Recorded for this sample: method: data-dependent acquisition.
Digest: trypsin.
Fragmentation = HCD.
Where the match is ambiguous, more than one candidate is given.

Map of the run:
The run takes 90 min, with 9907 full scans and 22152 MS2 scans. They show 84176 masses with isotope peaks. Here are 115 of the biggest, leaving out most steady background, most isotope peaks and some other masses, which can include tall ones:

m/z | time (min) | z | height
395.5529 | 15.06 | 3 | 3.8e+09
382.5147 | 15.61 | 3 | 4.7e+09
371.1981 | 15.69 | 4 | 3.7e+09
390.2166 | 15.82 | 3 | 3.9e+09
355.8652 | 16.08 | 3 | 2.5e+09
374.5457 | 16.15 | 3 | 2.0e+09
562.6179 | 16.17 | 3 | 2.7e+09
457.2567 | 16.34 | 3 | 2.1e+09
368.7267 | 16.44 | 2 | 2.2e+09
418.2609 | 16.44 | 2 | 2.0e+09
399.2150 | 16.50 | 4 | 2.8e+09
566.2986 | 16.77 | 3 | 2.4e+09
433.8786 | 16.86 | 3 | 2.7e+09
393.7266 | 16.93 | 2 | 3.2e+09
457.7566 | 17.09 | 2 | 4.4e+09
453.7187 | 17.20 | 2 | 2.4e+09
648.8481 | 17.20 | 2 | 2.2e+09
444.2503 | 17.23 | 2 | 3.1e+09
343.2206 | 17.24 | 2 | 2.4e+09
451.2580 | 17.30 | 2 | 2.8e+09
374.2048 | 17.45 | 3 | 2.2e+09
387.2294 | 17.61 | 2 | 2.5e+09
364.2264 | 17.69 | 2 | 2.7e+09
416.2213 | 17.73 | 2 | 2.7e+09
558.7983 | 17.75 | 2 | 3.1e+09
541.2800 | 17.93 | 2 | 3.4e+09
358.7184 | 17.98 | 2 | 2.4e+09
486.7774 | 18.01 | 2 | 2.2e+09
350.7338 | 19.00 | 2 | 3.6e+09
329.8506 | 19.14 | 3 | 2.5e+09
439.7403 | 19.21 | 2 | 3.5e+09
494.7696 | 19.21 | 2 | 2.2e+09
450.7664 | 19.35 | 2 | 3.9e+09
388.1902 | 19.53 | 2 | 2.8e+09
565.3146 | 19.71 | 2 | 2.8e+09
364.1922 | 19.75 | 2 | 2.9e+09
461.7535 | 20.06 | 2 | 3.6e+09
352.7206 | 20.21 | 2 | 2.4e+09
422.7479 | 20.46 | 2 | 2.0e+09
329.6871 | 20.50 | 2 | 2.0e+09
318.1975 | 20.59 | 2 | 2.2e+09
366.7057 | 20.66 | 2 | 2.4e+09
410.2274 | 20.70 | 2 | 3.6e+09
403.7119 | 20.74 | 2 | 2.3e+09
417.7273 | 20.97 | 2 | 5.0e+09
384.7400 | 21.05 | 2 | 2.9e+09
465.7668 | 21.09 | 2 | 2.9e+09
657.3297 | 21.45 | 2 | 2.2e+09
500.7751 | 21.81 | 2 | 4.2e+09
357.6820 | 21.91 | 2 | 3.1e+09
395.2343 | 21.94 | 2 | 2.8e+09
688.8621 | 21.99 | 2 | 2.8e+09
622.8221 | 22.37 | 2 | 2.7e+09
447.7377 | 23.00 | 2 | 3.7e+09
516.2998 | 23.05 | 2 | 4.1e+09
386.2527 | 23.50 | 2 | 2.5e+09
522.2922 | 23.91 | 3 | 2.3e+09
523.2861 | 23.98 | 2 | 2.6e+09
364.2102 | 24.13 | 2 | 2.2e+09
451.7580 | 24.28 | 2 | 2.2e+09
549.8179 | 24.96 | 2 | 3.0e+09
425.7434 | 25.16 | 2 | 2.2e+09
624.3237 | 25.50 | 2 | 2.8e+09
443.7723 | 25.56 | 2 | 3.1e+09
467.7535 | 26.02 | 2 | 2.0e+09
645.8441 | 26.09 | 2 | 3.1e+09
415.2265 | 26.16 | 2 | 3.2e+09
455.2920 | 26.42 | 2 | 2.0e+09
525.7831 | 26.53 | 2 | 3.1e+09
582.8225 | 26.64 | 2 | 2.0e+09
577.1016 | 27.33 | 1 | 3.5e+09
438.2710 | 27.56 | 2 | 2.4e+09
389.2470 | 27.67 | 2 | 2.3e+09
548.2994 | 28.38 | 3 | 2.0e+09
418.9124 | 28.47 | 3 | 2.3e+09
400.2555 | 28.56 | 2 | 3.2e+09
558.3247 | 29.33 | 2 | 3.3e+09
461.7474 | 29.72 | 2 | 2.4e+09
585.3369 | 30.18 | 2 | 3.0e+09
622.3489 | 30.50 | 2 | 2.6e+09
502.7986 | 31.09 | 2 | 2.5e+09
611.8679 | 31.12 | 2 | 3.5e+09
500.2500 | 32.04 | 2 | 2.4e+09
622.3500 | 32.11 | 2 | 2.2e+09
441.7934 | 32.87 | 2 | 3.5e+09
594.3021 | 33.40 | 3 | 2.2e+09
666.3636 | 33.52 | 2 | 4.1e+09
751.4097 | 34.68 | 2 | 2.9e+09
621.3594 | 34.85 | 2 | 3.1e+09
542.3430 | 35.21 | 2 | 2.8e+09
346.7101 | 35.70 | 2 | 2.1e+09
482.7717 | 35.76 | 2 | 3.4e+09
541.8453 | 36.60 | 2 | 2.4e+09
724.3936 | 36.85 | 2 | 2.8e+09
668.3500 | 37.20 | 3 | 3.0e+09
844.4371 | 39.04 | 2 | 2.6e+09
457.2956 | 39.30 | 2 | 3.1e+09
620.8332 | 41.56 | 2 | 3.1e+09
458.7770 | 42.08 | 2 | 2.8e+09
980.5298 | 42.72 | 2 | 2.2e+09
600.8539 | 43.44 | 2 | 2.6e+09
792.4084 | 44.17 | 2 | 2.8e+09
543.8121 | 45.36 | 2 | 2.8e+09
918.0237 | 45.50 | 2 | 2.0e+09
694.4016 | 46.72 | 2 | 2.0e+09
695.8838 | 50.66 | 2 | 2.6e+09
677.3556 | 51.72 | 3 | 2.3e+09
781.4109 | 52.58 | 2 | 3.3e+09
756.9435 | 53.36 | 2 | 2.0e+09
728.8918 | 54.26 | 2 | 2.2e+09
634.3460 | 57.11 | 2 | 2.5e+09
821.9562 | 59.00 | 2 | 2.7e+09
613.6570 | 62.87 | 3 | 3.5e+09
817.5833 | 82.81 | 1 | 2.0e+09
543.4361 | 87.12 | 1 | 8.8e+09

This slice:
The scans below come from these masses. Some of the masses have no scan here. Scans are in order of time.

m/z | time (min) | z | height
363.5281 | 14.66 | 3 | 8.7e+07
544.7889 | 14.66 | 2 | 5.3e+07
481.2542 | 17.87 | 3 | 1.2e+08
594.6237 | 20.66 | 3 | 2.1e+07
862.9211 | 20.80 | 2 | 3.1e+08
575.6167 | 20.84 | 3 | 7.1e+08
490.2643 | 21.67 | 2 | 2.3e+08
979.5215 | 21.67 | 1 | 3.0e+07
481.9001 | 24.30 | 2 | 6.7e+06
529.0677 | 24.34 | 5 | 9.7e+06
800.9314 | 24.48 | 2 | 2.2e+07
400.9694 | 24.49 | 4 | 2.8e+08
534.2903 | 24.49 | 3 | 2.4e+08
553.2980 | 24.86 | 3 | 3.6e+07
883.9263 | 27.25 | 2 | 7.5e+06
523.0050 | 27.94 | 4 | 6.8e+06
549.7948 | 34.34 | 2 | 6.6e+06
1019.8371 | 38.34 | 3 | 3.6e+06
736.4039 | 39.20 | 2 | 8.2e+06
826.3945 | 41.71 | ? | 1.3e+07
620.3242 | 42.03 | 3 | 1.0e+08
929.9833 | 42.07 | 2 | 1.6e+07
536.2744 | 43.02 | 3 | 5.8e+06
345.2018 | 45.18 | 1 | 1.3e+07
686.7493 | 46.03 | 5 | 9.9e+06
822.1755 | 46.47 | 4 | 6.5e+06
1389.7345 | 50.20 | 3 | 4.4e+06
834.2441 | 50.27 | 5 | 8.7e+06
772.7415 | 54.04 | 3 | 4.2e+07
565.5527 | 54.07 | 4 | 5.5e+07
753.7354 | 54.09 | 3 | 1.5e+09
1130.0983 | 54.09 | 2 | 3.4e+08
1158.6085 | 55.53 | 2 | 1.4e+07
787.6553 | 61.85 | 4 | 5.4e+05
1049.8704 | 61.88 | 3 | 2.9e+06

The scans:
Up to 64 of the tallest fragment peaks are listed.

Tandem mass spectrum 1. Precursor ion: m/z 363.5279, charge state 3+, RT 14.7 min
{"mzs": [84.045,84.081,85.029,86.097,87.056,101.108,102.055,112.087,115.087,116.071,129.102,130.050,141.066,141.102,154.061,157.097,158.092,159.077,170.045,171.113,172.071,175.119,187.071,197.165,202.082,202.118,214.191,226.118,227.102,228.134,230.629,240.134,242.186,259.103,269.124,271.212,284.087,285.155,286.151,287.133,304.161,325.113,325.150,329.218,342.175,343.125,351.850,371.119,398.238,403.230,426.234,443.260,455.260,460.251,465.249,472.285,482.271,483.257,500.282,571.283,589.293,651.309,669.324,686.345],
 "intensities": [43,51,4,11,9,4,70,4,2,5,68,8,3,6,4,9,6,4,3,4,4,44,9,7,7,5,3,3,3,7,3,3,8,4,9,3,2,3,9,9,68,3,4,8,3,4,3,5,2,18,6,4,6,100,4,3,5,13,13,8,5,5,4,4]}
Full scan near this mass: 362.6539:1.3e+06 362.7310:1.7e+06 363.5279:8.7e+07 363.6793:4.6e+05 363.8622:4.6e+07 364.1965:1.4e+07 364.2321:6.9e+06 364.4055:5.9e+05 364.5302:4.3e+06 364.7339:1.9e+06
Labelled peaks: 84.045: imm E-H2O; 84.081: imm K-NH3; 86.097: imm L/I; 87.056: imm N; 101.108: a1; 102.055: imm E; 112.087: imm R-NH3; 129.102: internal GV-CO; 157.097: internal GV; 158.092: y1-NH3; 159.077: internal GE-CO; 172.071: internal NG; 175.119: y1; 187.071: internal GE; 202.082: internal SN; 202.118: y3++; 214.191: a2; 230.629: y4++; 242.186: b2; 259.103: internal SNG; 286.151: y2-H2O; 287.133: y2-NH3; 304.161: y2; 329.218: b3; 403.230: y3; 426.234: b4-NH3; 443.260: b4; 460.251: y4; 472.285: a5; 482.271: b5-H2O; 483.257: b5-NH3; 500.282: b5; 571.283: y5-H2O; 589.293: y5; 669.324: b7-NH3; 686.345: b7
Candidates:
1. KISNGEGVER - very strong, 99%

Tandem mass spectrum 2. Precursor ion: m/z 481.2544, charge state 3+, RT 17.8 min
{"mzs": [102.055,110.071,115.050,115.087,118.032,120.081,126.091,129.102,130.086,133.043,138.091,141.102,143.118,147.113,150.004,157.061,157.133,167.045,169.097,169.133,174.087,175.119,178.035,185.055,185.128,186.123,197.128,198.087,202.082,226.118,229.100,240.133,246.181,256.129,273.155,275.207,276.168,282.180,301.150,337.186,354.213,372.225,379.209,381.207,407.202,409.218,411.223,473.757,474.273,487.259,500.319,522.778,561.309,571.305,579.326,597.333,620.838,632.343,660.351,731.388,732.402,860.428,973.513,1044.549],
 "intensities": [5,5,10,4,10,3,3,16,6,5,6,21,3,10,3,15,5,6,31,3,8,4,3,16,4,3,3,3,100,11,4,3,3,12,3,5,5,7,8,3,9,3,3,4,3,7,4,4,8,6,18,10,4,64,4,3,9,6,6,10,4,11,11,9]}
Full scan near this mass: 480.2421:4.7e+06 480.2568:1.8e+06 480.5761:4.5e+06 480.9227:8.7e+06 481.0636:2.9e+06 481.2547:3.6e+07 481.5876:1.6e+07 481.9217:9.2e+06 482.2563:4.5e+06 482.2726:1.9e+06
Labelled peaks: 102.055: imm E; 110.071: imm H; 126.091: imm K(ac)-NH3; 129.102: y1-H2O; 130.086: y1-NH3; 143.118: imm K(ac); 147.113: y1; 246.181: y2; 409.218: b3; 474.273: y4; 561.309: y5; 579.326: b5; 632.343: y6
Candidates:
1. TK[Acetyl]HAVTEASPMVK isolated at M+1 - moderate, 80%

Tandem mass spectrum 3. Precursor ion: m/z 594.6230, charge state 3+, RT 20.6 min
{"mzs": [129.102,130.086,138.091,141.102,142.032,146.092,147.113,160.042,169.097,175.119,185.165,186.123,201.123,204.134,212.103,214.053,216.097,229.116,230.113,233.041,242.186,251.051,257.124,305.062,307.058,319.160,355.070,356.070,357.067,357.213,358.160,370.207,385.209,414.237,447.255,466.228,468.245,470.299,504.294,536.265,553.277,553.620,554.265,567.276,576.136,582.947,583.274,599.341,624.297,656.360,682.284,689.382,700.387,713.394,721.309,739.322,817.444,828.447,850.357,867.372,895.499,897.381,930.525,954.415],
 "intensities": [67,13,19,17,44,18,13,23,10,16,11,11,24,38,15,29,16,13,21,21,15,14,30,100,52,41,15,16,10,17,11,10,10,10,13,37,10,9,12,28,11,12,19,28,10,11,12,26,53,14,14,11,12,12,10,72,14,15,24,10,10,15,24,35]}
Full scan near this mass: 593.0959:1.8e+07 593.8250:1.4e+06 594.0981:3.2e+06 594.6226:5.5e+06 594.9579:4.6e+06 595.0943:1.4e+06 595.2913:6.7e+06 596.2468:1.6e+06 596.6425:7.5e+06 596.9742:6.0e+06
Labelled peaks: 129.102: y1-H2O; 130.086: y1-NH3; 147.113: y1; 242.186: b2; 319.160: y2; 357.213: b3; 358.160: internal DLE; 466.228: y3; 470.299: b4; 567.276: y4; 599.341: b5; 624.297: y5; 700.387: b6; 721.309: y6-H2O; 739.322: y6; 828.447: b7; 850.357: y7-NH3; 954.415: y8
Candidates:
1. LKDLETQSQDGTFD[Carbamidomethyl]K - moderate, 75%

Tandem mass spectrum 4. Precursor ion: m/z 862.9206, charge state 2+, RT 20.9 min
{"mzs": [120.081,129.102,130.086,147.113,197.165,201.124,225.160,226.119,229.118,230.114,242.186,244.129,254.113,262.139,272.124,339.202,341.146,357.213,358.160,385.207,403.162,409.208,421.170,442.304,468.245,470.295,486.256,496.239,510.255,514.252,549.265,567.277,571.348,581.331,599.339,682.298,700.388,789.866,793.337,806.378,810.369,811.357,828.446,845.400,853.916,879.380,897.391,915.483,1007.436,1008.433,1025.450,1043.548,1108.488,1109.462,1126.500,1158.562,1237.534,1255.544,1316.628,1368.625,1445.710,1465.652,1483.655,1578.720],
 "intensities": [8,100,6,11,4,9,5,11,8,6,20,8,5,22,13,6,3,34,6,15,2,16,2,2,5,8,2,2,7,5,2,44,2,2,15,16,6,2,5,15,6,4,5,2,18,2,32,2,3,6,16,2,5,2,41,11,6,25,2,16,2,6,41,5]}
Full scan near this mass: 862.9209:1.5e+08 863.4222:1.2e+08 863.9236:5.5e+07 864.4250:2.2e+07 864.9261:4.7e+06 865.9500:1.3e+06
Labelled peaks: 120.081: imm F; 129.102: y1-H2O; 130.086: y1-NH3; 147.113: y1; 201.124: internal DL-CO; 225.160: b2-NH3; 229.118: internal DL; 230.114: internal TQ; 242.186: b2; 244.129: y2-H2O; 262.139: y2; 339.202: b3-H2O; 357.213: b3; 358.160: internal DLE; 409.208: y3; 421.170: internal DGTF; 442.304: a4; 470.295: b4; 486.256: internal KDLE; 510.255: y4; 549.265: y5-H2O; 567.277: y5; 571.348: a5; 581.331: b5-H2O; 599.339: b5; 682.298: y6; 700.388: b6; 789.866: b14++; 793.337: y7-NH3; 806.378: y14++; 810.369: y7; 828.446: b7; 853.916: precursor-H2O++; 879.380: y8-H2O; 897.391: y8; 915.483: b8; 1007.436: y9-H2O; 1008.433: y9-NH3; 1025.450: y9; 1108.488: y10-H2O; 1126.500: y10; 1158.562: b10; 1237.534: y11-H2O; 1255.544: y11; 1316.628: b12; 1368.625: y12; 1465.652: y13-H2O; 1483.655: y13; 1578.720: b14
Candidates:
1. LKDLETQSQDGTFDK - very strong, 99%

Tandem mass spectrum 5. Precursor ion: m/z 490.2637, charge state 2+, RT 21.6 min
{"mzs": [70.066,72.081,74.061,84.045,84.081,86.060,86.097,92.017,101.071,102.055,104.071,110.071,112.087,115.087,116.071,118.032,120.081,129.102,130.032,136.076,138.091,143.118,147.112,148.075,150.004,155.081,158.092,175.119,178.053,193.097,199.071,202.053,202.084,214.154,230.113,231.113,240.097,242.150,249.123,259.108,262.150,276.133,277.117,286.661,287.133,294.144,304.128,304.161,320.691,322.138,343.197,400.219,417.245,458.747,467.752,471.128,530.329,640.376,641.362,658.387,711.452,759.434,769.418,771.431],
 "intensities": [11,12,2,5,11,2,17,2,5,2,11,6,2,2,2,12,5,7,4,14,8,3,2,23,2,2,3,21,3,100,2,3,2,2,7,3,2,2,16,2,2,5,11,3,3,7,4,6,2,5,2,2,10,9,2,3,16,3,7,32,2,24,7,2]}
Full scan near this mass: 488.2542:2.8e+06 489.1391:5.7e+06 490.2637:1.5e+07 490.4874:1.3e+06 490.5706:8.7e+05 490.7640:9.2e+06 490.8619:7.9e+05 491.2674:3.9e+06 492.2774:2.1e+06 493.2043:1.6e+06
Labelled peaks: 74.061: imm T; 84.045: imm E-H2O; 86.097: imm L/I; 101.071: imm Q; 102.055: imm E; 112.087: imm R-NH3; 136.076: imm Y; 158.092: y1-NH3; 175.119: y1; 193.097: a1; 214.154: internal QL-CO; 230.113: internal TQ; 242.150: internal QL; 287.133: y2-NH3; 294.144: a2; 304.128: b2-H2O; 304.161: y2; 320.691: y5-H2O++; 322.138: b2; 343.197: internal TQL; 400.219: y3-NH3; 417.245: y3; 530.329: y4; 640.376: y5-H2O; 641.362: y5-NH3; 658.387: y5; 759.434: y6
Candidates:
1. [Carbamidomethyl]-YTQLIER - strong, 85%

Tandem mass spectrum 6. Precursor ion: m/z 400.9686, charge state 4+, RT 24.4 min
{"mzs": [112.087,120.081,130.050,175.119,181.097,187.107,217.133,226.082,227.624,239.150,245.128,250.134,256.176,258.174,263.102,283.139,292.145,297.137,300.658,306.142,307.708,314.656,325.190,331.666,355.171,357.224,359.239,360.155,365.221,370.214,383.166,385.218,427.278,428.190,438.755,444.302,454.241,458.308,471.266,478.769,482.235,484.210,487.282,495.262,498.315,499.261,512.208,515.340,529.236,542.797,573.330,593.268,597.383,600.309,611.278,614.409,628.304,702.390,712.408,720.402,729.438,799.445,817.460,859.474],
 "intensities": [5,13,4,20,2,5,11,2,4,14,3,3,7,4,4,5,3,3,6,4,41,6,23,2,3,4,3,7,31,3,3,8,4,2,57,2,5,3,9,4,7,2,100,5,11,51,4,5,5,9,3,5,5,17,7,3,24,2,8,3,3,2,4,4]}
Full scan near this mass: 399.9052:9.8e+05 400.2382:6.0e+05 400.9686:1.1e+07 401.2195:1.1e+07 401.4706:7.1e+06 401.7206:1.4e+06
Labelled peaks: 112.087: imm R-NH3; 120.081: b2-NH3++; 175.119: y1; 217.133: internal PF-CO; 239.150: b2-NH3; 245.128: internal PF; 250.134: b4++; 256.176: b2; 258.174: y4++; 263.102: internal FD; 306.142: b5-NH3++; 307.708: y5++; 314.656: b5++; 325.190: y8+++; 357.224: a3; 360.155: internal PFD; 365.221: y6++; 385.218: b3; 427.278: y3-NH3; 438.755: y7++; 444.302: y3; 471.266: a4; 478.769: y8-NH3++; 482.235: b4-NH3; 487.282: y8++; 498.315: y4-NH3; 499.261: b4; 515.340: y4; 529.236: internal RENE; 542.797: y9-H2O++; 597.383: y5-NH3; 600.309: y10-NH3++; 611.278: b5-NH3; 614.409: y5; 628.304: b5; 712.408: y6-NH3; 729.438: y6; 859.474: y7-NH3
Candidates:
1. VRENEPFDVALRR - very strong, 99%

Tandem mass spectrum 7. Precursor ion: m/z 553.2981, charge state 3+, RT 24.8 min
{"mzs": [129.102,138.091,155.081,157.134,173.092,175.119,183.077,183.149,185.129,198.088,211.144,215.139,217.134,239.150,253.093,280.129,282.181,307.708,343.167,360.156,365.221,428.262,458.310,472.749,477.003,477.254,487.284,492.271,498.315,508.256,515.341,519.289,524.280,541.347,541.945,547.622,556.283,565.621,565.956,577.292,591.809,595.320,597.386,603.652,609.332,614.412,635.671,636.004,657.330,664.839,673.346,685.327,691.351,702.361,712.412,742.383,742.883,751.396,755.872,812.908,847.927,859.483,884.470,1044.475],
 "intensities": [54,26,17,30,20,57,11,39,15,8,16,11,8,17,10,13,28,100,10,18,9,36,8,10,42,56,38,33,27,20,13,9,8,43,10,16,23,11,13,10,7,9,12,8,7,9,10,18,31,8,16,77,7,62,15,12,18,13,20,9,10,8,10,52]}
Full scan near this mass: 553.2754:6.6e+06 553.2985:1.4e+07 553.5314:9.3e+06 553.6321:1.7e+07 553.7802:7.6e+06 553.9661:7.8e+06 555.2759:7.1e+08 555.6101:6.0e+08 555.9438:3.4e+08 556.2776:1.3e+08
Compared with scan 6, this peptide measures about 57.03 Da heavier. Shared peaks include scan 6's y1, y4, y5, y5++, y6++ and y8++. Moved by the same mass, divided by the ion's charge: that scan's b4 to 556.283, b5 to 685.327, b5++ to 343.167.
Labelled peaks: 129.102: a1; 157.134: internal AL-CO; 175.119: y1; 185.129: internal AL; 307.708: y5++; 343.167: b5++; 360.156: internal PFD; 365.221: y6++; 487.284: y8++; 498.315: y4-NH3; 515.341: y4; 547.622: precursor-NH3+++; 556.283: b4; 597.386: y5-NH3; 614.412: y5; 657.330: a5; 664.839: y11-NH3++; 673.346: y11++; 685.327: b5; 712.412: y6-NH3; 742.383: b12++; 742.883: y12-NH3++; 751.396: y12++; 859.483: y7-NH3; 1044.475: b8
Candidates:
1. [Carbamidomethyl]-VRENEPFDVALRR - weak, 60%
2. VRE[Carbamidomethyl]NEPFDVALRR - very weak, 10%
The site of the modification is ambiguous.

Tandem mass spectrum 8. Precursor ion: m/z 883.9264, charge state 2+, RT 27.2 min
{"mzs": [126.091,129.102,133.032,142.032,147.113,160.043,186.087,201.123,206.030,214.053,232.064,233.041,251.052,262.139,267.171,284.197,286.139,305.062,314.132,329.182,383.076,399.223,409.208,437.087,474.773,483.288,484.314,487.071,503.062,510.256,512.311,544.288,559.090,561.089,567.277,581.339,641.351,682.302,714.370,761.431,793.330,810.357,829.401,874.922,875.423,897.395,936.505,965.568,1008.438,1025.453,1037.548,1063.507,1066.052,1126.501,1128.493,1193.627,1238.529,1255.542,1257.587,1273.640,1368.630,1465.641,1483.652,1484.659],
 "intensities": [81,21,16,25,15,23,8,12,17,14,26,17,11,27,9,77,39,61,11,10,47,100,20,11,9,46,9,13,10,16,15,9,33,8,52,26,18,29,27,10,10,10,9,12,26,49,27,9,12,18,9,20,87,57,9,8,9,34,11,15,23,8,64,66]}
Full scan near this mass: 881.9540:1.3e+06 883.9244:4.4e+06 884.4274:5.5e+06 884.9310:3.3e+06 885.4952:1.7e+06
Compared with scan 4, the neutral mass is about 42.01 Da heavier. Recurring here: scan 4's y6, y7, y8, y9, y10, y11, y12 and y13. Moved by the same mass: that scan's b2 to 284.197, b3 to 399.223, b4 to 512.311, b5 to 641.351.
Labelled peaks: 126.091: imm K(ac)-NH3; 129.102: y1-H2O; 147.113: y1; 262.139: y2; 267.171: b2-NH3; 284.197: b2; 286.139: internal K[Acetyl]D; 399.223: b3; 409.208: y3; 484.314: a4; 510.256: y4; 512.311: b4; 567.277: y5; 641.351: b5; 682.302: y6; 793.330: y7-NH3; 810.357: y7; 874.922: precursor-H2O++; 875.423: precursor-H2O++ 13C; 897.395: y8; 1025.453: y9; 1126.501: y10; 1255.542: y11; 1257.587: b11; 1368.630: y12; 1465.641: y13-H2O; 1483.652: y13; 1484.659: y13 13C
Candidates:
1. LK[Acetyl]DLETQSQDGTFDK - strong, 90%

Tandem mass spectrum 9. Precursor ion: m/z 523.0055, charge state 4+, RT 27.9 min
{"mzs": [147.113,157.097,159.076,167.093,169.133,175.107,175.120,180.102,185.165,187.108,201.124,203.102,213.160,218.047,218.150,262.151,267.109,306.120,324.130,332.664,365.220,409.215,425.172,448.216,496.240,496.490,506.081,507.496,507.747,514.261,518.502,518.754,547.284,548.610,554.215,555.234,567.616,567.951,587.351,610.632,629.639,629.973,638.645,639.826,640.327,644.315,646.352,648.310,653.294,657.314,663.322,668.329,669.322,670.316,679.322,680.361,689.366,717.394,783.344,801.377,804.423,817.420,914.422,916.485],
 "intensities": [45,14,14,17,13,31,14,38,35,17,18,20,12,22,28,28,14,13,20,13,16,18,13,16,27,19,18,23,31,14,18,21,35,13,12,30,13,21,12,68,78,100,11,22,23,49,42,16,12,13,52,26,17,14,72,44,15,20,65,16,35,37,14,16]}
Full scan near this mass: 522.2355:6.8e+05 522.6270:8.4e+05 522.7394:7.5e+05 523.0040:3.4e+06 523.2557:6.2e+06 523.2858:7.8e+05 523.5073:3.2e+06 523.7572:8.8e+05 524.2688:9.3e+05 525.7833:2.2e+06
Labelled peaks: 147.113: y1; 159.076: b1; 201.124: y2-NH3; 218.150: y2; 306.120: internal GEH-H2O; 324.130: internal GEH; 365.220: y3; 409.215: y7++; 514.261: y9-NH3++; 518.502: precursor-H2O++++; 518.754: precursor-H2O++++ 13C; 548.610: y14+++; 610.632: y16+++; 639.826: y11++; 640.327: y11++ 13C; 644.315: y17+++; 680.361: y6; 689.366: y12++; 817.420: y7; 916.485: y8
Candidates:
1. [Carbamidomethyl]-TTGEHEVSFQVHSEVFAK - very weak, 35%
2. TTGEH[Carbamidomethyl]EVSFQVHSEVFAK - very weak, 25%
3. TTGE[Carbamidomethyl]HEVSFQVHSEVFAK - very weak, 5%
4. TTGEHE[Carbamidomethyl]VSFQVHSEVFAK - very weak, 5%
The site of the modification is ambiguous.

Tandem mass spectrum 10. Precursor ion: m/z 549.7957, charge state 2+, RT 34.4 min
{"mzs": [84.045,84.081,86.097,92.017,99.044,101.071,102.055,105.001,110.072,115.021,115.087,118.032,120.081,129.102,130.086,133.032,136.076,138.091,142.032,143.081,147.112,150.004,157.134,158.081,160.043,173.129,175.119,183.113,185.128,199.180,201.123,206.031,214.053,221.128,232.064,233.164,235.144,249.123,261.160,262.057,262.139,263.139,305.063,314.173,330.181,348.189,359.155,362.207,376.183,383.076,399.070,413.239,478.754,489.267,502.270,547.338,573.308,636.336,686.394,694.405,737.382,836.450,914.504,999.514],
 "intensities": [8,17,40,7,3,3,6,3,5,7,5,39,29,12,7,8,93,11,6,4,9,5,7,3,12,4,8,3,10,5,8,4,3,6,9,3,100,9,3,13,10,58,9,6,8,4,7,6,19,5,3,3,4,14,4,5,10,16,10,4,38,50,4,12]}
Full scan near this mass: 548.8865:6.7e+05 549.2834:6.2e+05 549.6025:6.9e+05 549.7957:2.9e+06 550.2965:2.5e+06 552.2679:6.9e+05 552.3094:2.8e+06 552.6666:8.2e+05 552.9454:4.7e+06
Labelled peaks: 84.081: imm K-NH3; 86.097: imm L/I; 120.081: imm F; 129.102: y1-H2O; 130.086: y1-NH3; 136.076: imm Y; 147.112: y1; 173.129: internal VT-CO; 183.113: internal VT-H2O; 201.123: internal VT; 221.128: internal TF-CO; 233.164: internal FL-CO; 235.144: a2; 249.123: internal TF; 261.160: internal FL; 262.139: y2; 263.139: b2; 330.181: internal VTF-H2O; 348.189: internal VTF; 359.155: y3-NH3; 362.207: b3; 376.183: y3; 489.267: y4; 636.336: y5; 737.382: y6; 836.450: y7; 999.514: y8
Candidates:
1. VYVTFLNDK - very strong, 99%

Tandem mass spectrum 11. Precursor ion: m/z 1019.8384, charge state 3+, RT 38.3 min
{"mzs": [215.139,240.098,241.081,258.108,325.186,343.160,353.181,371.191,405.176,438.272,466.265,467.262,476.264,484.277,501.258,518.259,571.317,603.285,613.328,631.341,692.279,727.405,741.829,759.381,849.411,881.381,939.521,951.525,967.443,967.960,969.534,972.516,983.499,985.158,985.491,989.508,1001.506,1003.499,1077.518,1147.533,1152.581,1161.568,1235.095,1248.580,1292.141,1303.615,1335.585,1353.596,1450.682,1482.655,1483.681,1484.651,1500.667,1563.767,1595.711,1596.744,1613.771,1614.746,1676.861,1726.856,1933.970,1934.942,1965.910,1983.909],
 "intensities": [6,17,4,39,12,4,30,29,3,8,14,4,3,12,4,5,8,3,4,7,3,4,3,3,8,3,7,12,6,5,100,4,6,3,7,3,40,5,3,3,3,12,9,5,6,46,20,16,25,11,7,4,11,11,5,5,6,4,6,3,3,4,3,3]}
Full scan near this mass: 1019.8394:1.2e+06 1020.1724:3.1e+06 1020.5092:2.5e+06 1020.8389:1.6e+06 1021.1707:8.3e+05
Labelled peaks: no assignments
Candidates: no confident match

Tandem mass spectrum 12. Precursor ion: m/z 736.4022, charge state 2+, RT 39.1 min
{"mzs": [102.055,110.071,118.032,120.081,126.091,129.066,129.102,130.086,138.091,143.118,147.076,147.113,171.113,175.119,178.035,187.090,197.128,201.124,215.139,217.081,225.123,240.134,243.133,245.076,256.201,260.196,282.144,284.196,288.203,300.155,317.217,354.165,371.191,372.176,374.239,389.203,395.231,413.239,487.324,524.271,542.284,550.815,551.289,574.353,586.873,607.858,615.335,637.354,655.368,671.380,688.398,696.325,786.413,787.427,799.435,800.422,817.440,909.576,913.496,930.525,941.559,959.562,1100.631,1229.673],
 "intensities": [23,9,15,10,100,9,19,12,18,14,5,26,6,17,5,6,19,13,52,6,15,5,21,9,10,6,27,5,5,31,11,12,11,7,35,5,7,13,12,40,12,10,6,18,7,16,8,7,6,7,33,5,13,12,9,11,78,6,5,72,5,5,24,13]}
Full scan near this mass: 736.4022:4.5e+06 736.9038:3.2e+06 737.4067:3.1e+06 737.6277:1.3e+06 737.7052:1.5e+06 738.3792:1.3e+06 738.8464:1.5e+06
Labelled peaks: 102.055: a1; 126.091: imm K(ac)-NH3; 129.102: y1-H2O; 130.086: y1-NH3; 143.118: imm K(ac); 147.113: y1; 171.113: internal LG; 201.124: internal SL; 215.139: a2; 225.123: b2-H2O; 243.133: b2; 256.201: internal K[Acetyl]L-CO; 260.196: y2; 282.144: internal EK[Acetyl]-H2O; 284.196: internal K[Acetyl]L; 300.155: internal EK[Acetyl]; 317.217: y3; 354.165: b3-H2O; 372.176: b3; 374.239: y4; 395.231: internal LEK[Acetyl]-H2O; 413.239: internal LEK[Acetyl]; 487.324: y5; 524.271: b4-H2O; 542.284: b4; 550.815: y10++; 574.353: y6; 615.335: y11++; 637.354: b5-H2O; 655.368: b5; 671.380: y7-NH3; 688.398: y7; 799.435: y8-H2O; 800.422: y8-NH3; 817.440: y8; 913.496: y9-NH3; 930.525: y9; 1100.631: y10; 1229.673: y11
Candidates:
1. ELEK[Acetyl]LENSLGGIK - strong, 90%

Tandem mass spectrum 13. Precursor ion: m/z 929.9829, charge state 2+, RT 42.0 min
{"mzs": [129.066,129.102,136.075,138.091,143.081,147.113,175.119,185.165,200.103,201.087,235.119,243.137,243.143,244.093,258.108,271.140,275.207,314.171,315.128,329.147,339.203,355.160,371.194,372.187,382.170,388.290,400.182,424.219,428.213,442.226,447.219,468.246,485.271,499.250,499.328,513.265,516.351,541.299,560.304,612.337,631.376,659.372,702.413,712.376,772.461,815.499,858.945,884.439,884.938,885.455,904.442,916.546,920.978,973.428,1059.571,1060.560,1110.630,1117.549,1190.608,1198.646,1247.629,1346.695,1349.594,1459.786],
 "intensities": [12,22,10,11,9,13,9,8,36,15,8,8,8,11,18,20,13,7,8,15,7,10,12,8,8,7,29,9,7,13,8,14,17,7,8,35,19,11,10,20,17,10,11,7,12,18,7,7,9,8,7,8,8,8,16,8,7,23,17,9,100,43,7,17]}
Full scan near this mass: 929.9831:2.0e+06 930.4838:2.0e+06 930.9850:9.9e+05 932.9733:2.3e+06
Labelled peaks: 129.066: internal AG; 129.102: y1-H2O; 143.081: b2; 147.113: y1; 200.103: b3; 201.087: internal AE; 243.143: a4; 244.093: internal DQ; 258.108: internal GAE; 271.140: b4; 275.207: y2; 314.171: internal AEL; 315.128: internal ADQ; 329.147: internal AGAE; 371.194: internal GAEL; 372.187: a5; 382.170: b5-H2O; 388.290: y3; 400.182: b5; 428.213: internal LADQ; 485.271: a6; 499.328: y4-NH3; 513.265: b6; 516.351: y4; 612.337: b7; 631.376: y5; 702.413: y6; 815.499: y7; 858.945: y16++; 885.455: y17-H2O++; 920.978: precursor-H2O++; 1059.571: y9; 1190.608: y10; 1247.629: y11; 1346.695: y12; 1459.786: y13
Candidates:
1. AAGAELVGMEDLADQIKK - very strong, 99%

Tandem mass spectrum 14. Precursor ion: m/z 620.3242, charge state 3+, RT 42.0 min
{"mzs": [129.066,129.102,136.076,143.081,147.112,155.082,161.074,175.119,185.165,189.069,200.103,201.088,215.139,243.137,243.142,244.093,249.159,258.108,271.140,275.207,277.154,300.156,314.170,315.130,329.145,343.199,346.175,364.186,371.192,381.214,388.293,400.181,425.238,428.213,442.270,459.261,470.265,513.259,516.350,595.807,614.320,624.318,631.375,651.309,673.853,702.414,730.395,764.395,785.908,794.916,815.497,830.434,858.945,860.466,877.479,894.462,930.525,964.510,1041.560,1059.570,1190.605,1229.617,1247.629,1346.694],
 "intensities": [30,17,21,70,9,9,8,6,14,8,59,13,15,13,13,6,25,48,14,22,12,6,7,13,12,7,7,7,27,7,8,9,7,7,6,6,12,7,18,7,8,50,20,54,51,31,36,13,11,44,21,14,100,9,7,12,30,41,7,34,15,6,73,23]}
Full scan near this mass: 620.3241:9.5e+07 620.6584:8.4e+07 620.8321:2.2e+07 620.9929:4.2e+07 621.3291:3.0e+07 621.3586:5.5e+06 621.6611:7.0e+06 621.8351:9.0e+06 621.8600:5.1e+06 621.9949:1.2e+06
The same neutral mass as scan 13, at another charge and at about the same time. The peaks in common include that scan's y5, y6, y7, y9, y10, y11, y12 and y16++.
Labelled peaks: 129.066: internal AG; 129.102: y1-H2O; 143.081: b2; 147.112: y1; 161.074: internal GM-CO; 189.069: internal GM; 200.103: b3; 201.088: internal AE; 244.093: internal DQ; 258.108: internal GAE; 271.140: b4; 275.207: y2; 300.156: internal DLA; 314.170: internal AEL; 315.130: internal ADQ; 329.145: internal AGAE; 343.199: y6-NH3++; 371.192: internal GAEL; 388.293: y3; 400.181: b5; 428.213: internal LADQ; 516.350: y4; 595.807: y10++; 614.320: precursor-H2O+++; 624.318: y11++; 631.375: y5; 673.853: y12++; 702.414: y6; 730.395: y13++; 785.908: y14-H2O++; 794.916: y14++; 815.497: y7; 830.434: y15++; 858.945: y16++; 894.462: y17++; 930.525: y8; 1041.560: y9-H2O; 1059.570: y9; 1190.605: y10; 1229.617: y11-H2O; 1247.629: y11; 1346.694: y12
Candidates:
1. AAGAELVGMEDLADQIKK - very strong, 99%
Probably mixed in: YLSLLPYTDR (2+, m/z 620.83): 175.119: y1; 277.154: b2; 364.186: b3; 651.309: y5; 764.395: y6; 877.479: y7; 964.510: y8

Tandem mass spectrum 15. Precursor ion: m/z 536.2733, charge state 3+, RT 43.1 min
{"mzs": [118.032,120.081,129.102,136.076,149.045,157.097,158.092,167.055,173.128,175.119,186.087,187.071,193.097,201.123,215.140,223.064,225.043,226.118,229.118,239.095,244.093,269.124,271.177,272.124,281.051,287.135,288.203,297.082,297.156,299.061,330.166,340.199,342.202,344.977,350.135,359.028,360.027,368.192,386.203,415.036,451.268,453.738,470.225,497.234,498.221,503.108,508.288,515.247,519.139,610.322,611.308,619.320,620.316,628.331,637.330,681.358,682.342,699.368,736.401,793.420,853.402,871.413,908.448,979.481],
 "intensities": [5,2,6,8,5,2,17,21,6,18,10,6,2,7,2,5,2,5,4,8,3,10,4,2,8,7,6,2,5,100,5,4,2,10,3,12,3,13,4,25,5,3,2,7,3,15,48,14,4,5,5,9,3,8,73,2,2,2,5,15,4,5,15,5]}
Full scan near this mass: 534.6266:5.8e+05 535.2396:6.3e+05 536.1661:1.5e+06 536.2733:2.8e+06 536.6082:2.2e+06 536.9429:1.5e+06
Labelled peaks: 129.102: internal GV-CO; 136.076: imm Y; 157.097: internal GV; 158.092: a2; 173.128: internal TV-CO; 175.119: y1; 186.087: b2; 187.071: internal AD; 201.123: internal TV; 229.118: internal VE; 244.093: internal ADG; 269.124: b3-H2O; 271.177: y2-NH3; 272.124: internal DGV; 287.135: b3; 288.203: y2; 330.166: internal TVE; 342.202: internal VEL; 350.135: internal EGY; 368.192: b4-H2O; 386.203: b4; 451.268: y3; 497.234: b5-H2O; 508.288: y4; 515.247: b5; 610.322: b6-H2O; 611.308: y11++; 619.320: y5-H2O; 628.331: b6; 637.330: y5; 681.358: b7-H2O; 699.368: b7; 736.401: y6; 793.420: y7; 853.402: b9-H2O; 871.413: b9; 908.448: y8; 979.481: y9
Candidates:
1. [Carbamidomethyl]-GATVELADGVEGYLR - weak, 60%

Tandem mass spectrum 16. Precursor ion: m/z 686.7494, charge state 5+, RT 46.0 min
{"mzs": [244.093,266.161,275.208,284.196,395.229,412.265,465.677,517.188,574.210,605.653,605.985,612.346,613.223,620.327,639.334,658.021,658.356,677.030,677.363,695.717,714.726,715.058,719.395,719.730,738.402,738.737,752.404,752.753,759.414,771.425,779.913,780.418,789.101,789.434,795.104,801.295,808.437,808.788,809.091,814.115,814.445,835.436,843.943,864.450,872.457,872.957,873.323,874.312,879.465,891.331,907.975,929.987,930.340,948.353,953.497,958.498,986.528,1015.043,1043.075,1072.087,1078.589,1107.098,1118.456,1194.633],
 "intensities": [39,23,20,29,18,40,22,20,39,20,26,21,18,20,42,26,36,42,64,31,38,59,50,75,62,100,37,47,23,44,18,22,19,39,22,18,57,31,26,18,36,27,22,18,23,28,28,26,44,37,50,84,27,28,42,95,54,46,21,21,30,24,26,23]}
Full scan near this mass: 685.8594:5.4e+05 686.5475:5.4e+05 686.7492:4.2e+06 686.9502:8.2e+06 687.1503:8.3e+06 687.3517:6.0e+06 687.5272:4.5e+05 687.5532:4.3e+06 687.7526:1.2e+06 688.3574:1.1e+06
Labelled peaks: 244.093: b2; 275.208: y2; 284.196: internal VAL; 412.265: y3; 574.210: b5; 612.346: y5; 613.223: b6-H2O; 620.327: y16+++; 658.021: y17+++; 658.356: y17+++ 13C; 695.717: y18+++; 719.395: y19+++; 719.730: y19+++ 13C; 759.414: y6; 779.913: y13++; 780.418: y13++ 13C; 795.104: y21+++; 801.295: b8-H2O; 835.436: y14-NH3++; 843.943: y14++; 879.465: y15++; 929.987: y16++; 930.340: b9-H2O; 948.353: b9; 953.497: y8; 986.528: y17++; 1043.075: y18++; 1078.589: y19++; 1194.633: y10
Candidates:
1. [Carbamidomethyl]-DANDTGSTEVQVALLTAQINHLQGHFAEHKK - weak, 45%
2. D[Carbamidomethyl]ANDTGSTEVQVALLTAQINHLQGHFAEHKK - very weak, 10%
The site of the modification is ambiguous.

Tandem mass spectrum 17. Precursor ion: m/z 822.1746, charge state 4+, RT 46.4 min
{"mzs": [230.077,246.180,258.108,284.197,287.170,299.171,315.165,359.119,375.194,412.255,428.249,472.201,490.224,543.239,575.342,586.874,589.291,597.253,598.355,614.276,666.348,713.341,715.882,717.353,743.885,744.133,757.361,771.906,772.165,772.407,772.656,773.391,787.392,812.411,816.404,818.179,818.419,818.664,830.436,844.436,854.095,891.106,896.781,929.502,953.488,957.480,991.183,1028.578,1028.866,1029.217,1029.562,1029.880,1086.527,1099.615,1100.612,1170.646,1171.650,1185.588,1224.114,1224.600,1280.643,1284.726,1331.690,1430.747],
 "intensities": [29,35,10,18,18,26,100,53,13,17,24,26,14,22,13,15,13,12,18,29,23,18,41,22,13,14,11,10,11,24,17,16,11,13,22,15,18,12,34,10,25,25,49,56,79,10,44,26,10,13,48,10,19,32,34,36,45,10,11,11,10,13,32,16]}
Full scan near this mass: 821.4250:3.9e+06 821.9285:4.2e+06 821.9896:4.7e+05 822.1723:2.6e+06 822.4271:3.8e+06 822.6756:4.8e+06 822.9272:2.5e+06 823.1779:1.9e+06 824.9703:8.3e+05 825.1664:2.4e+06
Labelled peaks: 246.180: y2; 258.108: internal EQ; 284.197: internal IK[Acetyl]; 287.170: a3; 299.171: internal K[Acetyl]Q; 315.165: b3; 412.255: internal IK[Acetyl]Q; 428.249: b4; 575.342: y5; 598.355: b5; 666.348: y12++; 715.882: y13++; 771.906: y26++++; 773.391: y14++; 816.404: y21+++; 844.436: y8; 854.095: y22+++; 896.781: y23+++; 953.488: y24+++; 991.183: y25+++; 1028.866: y26+++; 1086.527: y19-H2O++; 1224.114: y21++; 1280.643: y22++; 1331.690: y12; 1430.747: y13
Candidates:
1. SNIIK[Acetyl]QLEQEQMKQDVPSFRPGDTVEVK - strong, 90%

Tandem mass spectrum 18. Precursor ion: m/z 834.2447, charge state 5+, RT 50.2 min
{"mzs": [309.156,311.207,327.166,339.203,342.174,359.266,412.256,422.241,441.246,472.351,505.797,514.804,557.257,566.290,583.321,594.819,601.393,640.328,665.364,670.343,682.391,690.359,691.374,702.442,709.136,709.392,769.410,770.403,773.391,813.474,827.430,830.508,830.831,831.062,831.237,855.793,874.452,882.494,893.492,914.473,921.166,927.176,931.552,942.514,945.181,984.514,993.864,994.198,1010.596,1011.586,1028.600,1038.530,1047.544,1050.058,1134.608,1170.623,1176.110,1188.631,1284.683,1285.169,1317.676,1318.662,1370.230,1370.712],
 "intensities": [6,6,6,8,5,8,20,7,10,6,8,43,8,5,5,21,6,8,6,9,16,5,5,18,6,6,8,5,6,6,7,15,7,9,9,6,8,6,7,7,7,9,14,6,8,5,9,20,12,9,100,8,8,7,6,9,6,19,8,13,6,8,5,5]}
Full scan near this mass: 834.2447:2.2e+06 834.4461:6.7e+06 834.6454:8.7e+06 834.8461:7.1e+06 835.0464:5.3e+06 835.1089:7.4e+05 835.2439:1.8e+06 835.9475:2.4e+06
Labelled peaks: 309.156: internal PTQ-H2O; 327.166: internal PTQ; 339.203: internal QLP; 359.266: y3; 412.256: b4; 441.246: internal VK[Acetyl]GN; 472.351: y4; 505.797: y9-H2O++; 514.804: y9++; 557.257: internal PTQTE; 566.290: b6-NH3; 583.321: b6; 594.819: y10++; 601.393: y5; 665.364: b7-NH3; 670.343: internal PTQTEI; 682.391: b7; 690.359: internal PVDHQL; 702.442: y6; 813.474: y7-NH3; 830.508: y7; 855.793: b25+++; 893.492: b26+++; 914.473: y17++; 927.176: b27+++; 931.552: y8; 993.864: b29+++; 994.198: b29+++ 13C; 1010.596: y9-H2O; 1028.600: y9; 1050.058: b20++; 1170.623: b22++; 1188.631: y10; 1317.676: y11; 1370.712: y12-H2O
Candidates:
1. AAVK[Acetyl]GNVINLSLGFSHPVDHQLPAGITAEC[Carbamidomethyl]PTQTEIVLK - weak, 40%

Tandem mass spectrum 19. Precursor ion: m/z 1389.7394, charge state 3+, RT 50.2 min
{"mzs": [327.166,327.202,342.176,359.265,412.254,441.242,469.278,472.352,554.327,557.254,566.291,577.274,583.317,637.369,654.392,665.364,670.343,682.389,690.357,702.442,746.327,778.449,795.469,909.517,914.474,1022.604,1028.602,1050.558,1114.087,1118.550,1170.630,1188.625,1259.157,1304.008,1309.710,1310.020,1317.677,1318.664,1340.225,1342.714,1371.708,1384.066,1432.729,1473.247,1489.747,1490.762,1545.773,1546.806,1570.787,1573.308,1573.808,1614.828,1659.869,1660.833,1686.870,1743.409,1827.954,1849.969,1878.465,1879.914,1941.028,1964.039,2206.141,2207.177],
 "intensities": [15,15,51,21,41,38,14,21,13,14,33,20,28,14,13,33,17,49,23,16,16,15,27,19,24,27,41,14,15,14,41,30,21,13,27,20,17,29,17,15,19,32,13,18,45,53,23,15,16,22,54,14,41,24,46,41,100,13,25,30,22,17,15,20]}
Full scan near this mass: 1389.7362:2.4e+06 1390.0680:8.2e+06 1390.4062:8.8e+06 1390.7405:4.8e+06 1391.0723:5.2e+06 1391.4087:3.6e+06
Labelled peaks: 327.166: internal PTQ; 327.202: internal VK[Acetyl]G; 342.176: internal K[Acetyl]GN; 359.265: y3; 412.254: b4; 469.278: b5; 472.352: y4; 557.254: internal PTQTE; 566.291: b6-NH3; 577.274: internal PVDHQ; 583.317: b6; 654.392: a7; 665.364: b7-NH3; 670.343: internal PTQTEI; 682.389: b7; 690.357: internal PVDHQL; 702.442: y6; 778.449: b8-NH3; 795.469: b8; 909.517: b9; 914.474: y17++; 1022.604: b10; 1028.602: y9; 1114.087: b21++; 1170.630: b22++; 1188.625: y10; 1259.157: y23++; 1317.677: y11; 1384.066: precursor-NH3+++; 1473.247: y27++; 1489.747: y13; 1490.762: y13 13C; 1573.308: y29++; 1573.808: y29++ 13C; 1659.869: y15; 1660.833: b32-NH3++; 1686.870: y31++; 1743.409: y32++; 1827.954: y17; 1849.969: y34++; 1878.465: y35++; 1941.028: y18; 2206.141: y20
Candidates:
1. AAVK[Acetyl]GNVINLSLGFSHPVDHQLPAGITAEC[Carbamidomethyl]PTQTEIVLK - strong, 90%

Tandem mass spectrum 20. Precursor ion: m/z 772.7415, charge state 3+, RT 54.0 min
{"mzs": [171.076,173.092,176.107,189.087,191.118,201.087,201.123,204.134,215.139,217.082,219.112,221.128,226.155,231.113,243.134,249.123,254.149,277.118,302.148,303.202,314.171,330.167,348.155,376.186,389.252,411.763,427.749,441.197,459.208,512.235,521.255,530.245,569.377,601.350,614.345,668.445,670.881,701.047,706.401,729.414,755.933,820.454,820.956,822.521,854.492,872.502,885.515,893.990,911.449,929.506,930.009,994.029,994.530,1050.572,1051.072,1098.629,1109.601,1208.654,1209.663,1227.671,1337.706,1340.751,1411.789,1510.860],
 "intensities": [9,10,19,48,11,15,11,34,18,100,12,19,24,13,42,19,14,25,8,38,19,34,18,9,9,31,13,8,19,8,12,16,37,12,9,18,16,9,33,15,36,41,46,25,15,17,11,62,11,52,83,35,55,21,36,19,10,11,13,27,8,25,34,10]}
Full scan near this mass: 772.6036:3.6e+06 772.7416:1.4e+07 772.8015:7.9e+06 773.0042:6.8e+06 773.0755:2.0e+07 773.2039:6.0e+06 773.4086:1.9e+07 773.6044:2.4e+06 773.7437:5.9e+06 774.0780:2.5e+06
Labelled peaks: no assignments
Candidates: no confident match

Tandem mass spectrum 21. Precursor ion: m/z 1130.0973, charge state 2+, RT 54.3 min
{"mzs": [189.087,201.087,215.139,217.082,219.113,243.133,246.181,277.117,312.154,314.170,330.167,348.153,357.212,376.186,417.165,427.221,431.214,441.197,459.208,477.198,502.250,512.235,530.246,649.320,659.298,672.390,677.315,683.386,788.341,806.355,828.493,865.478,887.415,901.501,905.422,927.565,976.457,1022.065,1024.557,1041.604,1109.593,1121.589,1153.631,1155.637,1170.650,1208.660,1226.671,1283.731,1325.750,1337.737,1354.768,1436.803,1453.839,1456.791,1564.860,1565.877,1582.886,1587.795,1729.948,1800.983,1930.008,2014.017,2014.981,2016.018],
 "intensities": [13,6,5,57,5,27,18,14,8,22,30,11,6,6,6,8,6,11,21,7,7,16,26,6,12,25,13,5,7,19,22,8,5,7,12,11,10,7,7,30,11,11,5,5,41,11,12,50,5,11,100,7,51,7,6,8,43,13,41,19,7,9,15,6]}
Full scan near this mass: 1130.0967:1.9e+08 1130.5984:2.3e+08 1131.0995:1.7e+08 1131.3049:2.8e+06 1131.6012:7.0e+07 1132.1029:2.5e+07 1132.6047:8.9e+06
Labelled peaks: 189.087: a2; 201.087: internal EA; 215.139: internal EL-CO; 217.082: b2; 219.113: internal AF; 243.133: internal EL; 246.181: y2; 277.117: internal FE; 312.154: b3-H2O; 314.170: internal LEA; 330.167: b3; 348.153: internal EAF; 357.212: y3-H2O; 376.186: internal FEV; 427.221: internal PTVE; 431.214: a4; 441.197: b4-H2O; 459.208: b4; 477.198: internal EAFE; 502.250: a5; 512.235: b5-H2O; 530.246: b5; 649.320: a6; 659.298: b6-H2O; 672.390: y6; 677.315: b6; 788.341: b7-H2O; 806.355: b7; 828.493: y7; 865.478: y15++; 887.415: b8-H2O; 905.422: b8; 927.565: y8; 976.457: b9; 1022.065: y18++; 1041.604: y9; 1121.589: precursor-NH3++; 1153.631: y10-NH3; 1170.650: y10; 1283.731: y11; 1337.737: y12-NH3; 1354.768: y12; 1436.803: y13-NH3; 1453.839: y13; 1564.860: y14-H2O; 1582.886: y14; 1587.795: b14; 1729.948: y15; 1800.983: y16; 1930.008: y17; 2014.017: b18
Candidates:
1. SELEAFEVALENVRPTVEVK - very strong, 99%

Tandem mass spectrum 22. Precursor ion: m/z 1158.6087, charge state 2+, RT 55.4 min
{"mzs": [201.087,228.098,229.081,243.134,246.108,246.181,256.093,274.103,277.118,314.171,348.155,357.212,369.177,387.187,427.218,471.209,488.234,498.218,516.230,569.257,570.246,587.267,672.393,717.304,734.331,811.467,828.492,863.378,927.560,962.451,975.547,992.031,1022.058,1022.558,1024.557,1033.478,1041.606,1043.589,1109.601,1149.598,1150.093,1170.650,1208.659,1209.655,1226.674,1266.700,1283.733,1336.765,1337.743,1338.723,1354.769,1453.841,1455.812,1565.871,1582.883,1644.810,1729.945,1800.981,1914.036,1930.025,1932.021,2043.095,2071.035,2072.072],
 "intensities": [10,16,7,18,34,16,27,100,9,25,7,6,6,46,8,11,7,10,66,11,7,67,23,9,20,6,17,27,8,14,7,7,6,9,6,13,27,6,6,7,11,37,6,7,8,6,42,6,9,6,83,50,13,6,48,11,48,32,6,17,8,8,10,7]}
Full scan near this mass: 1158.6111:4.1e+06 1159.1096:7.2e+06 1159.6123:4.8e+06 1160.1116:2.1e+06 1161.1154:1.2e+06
Against scan 21, this peptide measures about 57.02 Da heavier. Recurring here: scan 21's y11, y12, y13, y14, y15, y16, y17 and y18++. Moved by the same mass: that scan's b2 to 274.103, b3 to 387.187, b4 to 516.230, b5 to 587.267, b6 to 734.331.
Labelled peaks: 201.087: internal EA; 243.134: internal EL; 246.108: a2; 246.181: y2; 256.093: b2-H2O; 274.103: b2; 277.118: internal FE; 314.171: internal LEA; 348.155: internal EAF; 357.212: y3-H2O; 369.177: b3-H2O; 387.187: b3; 427.218: internal PTVE; 488.234: a4; 498.218: b4-H2O; 516.230: b4; 569.257: b5-H2O; 587.267: b5; 672.393: y6; 734.331: b6; 811.467: y7-NH3; 828.492: y7; 863.378: b7; 927.560: y8; 962.451: b8; 1022.058: y18++; 1022.558: y18++ 13C; 1033.478: b9; 1041.606: y9; 1149.598: precursor-H2O++; 1150.093: precursor-NH3++; 1170.650: y10; 1266.700: y11-NH3; 1283.733: y11; 1336.765: y12-H2O; 1337.743: y12-NH3; 1354.769: y12; 1453.841: y13; 1582.883: y14; 1644.810: b14; 1729.945: y15; 1800.981: y16; 1930.025: y17; 2043.095: y18; 2071.035: b18
Candidates:
1. [Carbamidomethyl]-SELEAFEVALENVRPTVEVK - moderate, 65%
2. SE[Carbamidomethyl]LEAFEVALENVRPTVEVK - very weak, 5%
The site of the modification is ambiguous.

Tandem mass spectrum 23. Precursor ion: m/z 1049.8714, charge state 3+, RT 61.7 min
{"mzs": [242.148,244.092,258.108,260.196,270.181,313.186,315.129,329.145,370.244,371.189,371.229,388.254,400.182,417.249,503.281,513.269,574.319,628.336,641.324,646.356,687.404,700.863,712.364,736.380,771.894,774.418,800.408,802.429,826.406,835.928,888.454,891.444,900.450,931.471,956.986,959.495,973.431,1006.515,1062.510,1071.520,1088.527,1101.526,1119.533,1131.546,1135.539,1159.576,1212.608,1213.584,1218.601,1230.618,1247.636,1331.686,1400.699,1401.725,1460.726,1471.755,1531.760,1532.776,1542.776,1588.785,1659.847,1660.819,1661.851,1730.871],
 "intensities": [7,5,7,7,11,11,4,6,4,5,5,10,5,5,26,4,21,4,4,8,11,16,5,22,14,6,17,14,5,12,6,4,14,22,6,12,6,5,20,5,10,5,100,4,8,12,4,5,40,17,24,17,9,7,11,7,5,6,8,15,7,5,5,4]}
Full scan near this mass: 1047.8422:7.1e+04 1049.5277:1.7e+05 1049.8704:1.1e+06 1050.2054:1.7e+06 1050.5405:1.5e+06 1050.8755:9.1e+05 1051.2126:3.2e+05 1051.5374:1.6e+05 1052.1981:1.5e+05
Labelled peaks: 242.148: internal AK[Acetyl]; 244.092: internal DQ; 258.108: internal GAE; 260.196: y2; 270.181: b3; 313.186: internal AAK[Acetyl]; 315.129: internal NAE; 329.145: internal AGAE; 370.244: y3-H2O; 371.189: internal GAEL; 371.229: y3-NH3; 388.254: y3; 417.249: b4; 503.281: y4; 574.319: y5; 628.336: b6-H2O; 646.356: b6; 687.404: y6; 700.863: b14++; 736.380: b15++; 771.894: b16++; 774.418: b8; 800.408: b17++; 802.429: y7; 835.928: b18++; 888.454: b9; 891.444: b19-H2O++; 900.450: b19++; 931.471: y8; 956.986: b20++; 959.495: b10; 1006.515: b21++; 1071.520: b11-NH3; 1088.527: b11; 1135.539: y10; 1159.576: b12; 1212.608: b13-H2O; 1213.584: b13-NH3; 1230.618: b13; 1400.699: b14; 1471.755: b15; 1542.776: b16
Candidates:
1. VAVFTQGANAEAAK[Acetyl]AAGAELVGM[Oxidation]EDLADQIK isolated at M+1 - strong, 90%

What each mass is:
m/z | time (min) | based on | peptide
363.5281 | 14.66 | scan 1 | KISNGEGVER
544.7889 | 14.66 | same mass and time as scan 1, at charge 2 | KISNGEGVER
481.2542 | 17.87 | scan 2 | TK[Acetyl]HAVTEASPMVK isolated at M+1 (uncertain)
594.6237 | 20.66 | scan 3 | LKDLETQSQDGTFD[Carbamidomethyl]K (uncertain)
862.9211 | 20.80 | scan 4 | LKDLETQSQDGTFDK
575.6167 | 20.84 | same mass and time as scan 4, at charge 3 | LKDLETQSQDGTFDK
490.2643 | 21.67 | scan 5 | [Carbamidomethyl]-YTQLIER
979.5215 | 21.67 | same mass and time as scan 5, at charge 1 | [Carbamidomethyl]-YTQLIER
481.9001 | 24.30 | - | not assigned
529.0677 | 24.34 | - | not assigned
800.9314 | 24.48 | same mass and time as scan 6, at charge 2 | VRENEPFDVALRR
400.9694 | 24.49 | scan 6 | VRENEPFDVALRR
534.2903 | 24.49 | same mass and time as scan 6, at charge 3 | VRENEPFDVALRR
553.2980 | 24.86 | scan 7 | [Carbamidomethyl]-VRENEPFDVALRR (uncertain)
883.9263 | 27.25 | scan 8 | LK[Acetyl]DLETQSQDGTFDK
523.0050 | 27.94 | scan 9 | [Carbamidomethyl]-TTGEHEVSFQVHSEVFAK (only a guess)
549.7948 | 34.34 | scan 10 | VYVTFLNDK
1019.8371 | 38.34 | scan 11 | not assigned
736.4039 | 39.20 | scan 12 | ELEK[Acetyl]LENSLGGIK
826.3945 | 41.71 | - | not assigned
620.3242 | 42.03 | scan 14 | AAGAELVGMEDLADQIKK
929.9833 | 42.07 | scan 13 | AAGAELVGMEDLADQIKK
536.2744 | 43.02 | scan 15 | [Carbamidomethyl]-GATVELADGVEGYLR (uncertain)
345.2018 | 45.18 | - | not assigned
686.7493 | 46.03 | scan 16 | [Carbamidomethyl]-DANDTGSTEVQVALLTAQINHLQGHFAEHKK (only a guess)
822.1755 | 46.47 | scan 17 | SNIIK[Acetyl]QLEQEQMKQDVPSFRPGDTVEVK
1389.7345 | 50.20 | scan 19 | AAVK[Acetyl]GNVINLSLGFSHPVDHQLPAGITAEC[Carbamidomethyl]PTQTEIVLK
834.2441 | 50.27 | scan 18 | AAVK[Acetyl]GNVINLSLGFSHPVDHQLPAGITAEC[Carbamidomethyl]PTQTEIVLK (only a guess)
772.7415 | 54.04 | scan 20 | not assigned
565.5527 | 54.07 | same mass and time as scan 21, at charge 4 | SELEAFEVALENVRPTVEVK
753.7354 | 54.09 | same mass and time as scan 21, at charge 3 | SELEAFEVALENVRPTVEVK
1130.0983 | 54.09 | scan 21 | SELEAFEVALENVRPTVEVK
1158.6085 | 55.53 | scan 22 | [Carbamidomethyl]-SELEAFEVALENVRPTVEVK (uncertain)
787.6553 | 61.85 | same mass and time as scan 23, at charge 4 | VAVFTQGANAEAAK[Acetyl]AAGAELVGM[Oxidation]EDLADQIK isolated at M+1
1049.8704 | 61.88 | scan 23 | VAVFTQGANAEAAK[Acetyl]AAGAELVGM[Oxidation]EDLADQIK isolated at M+1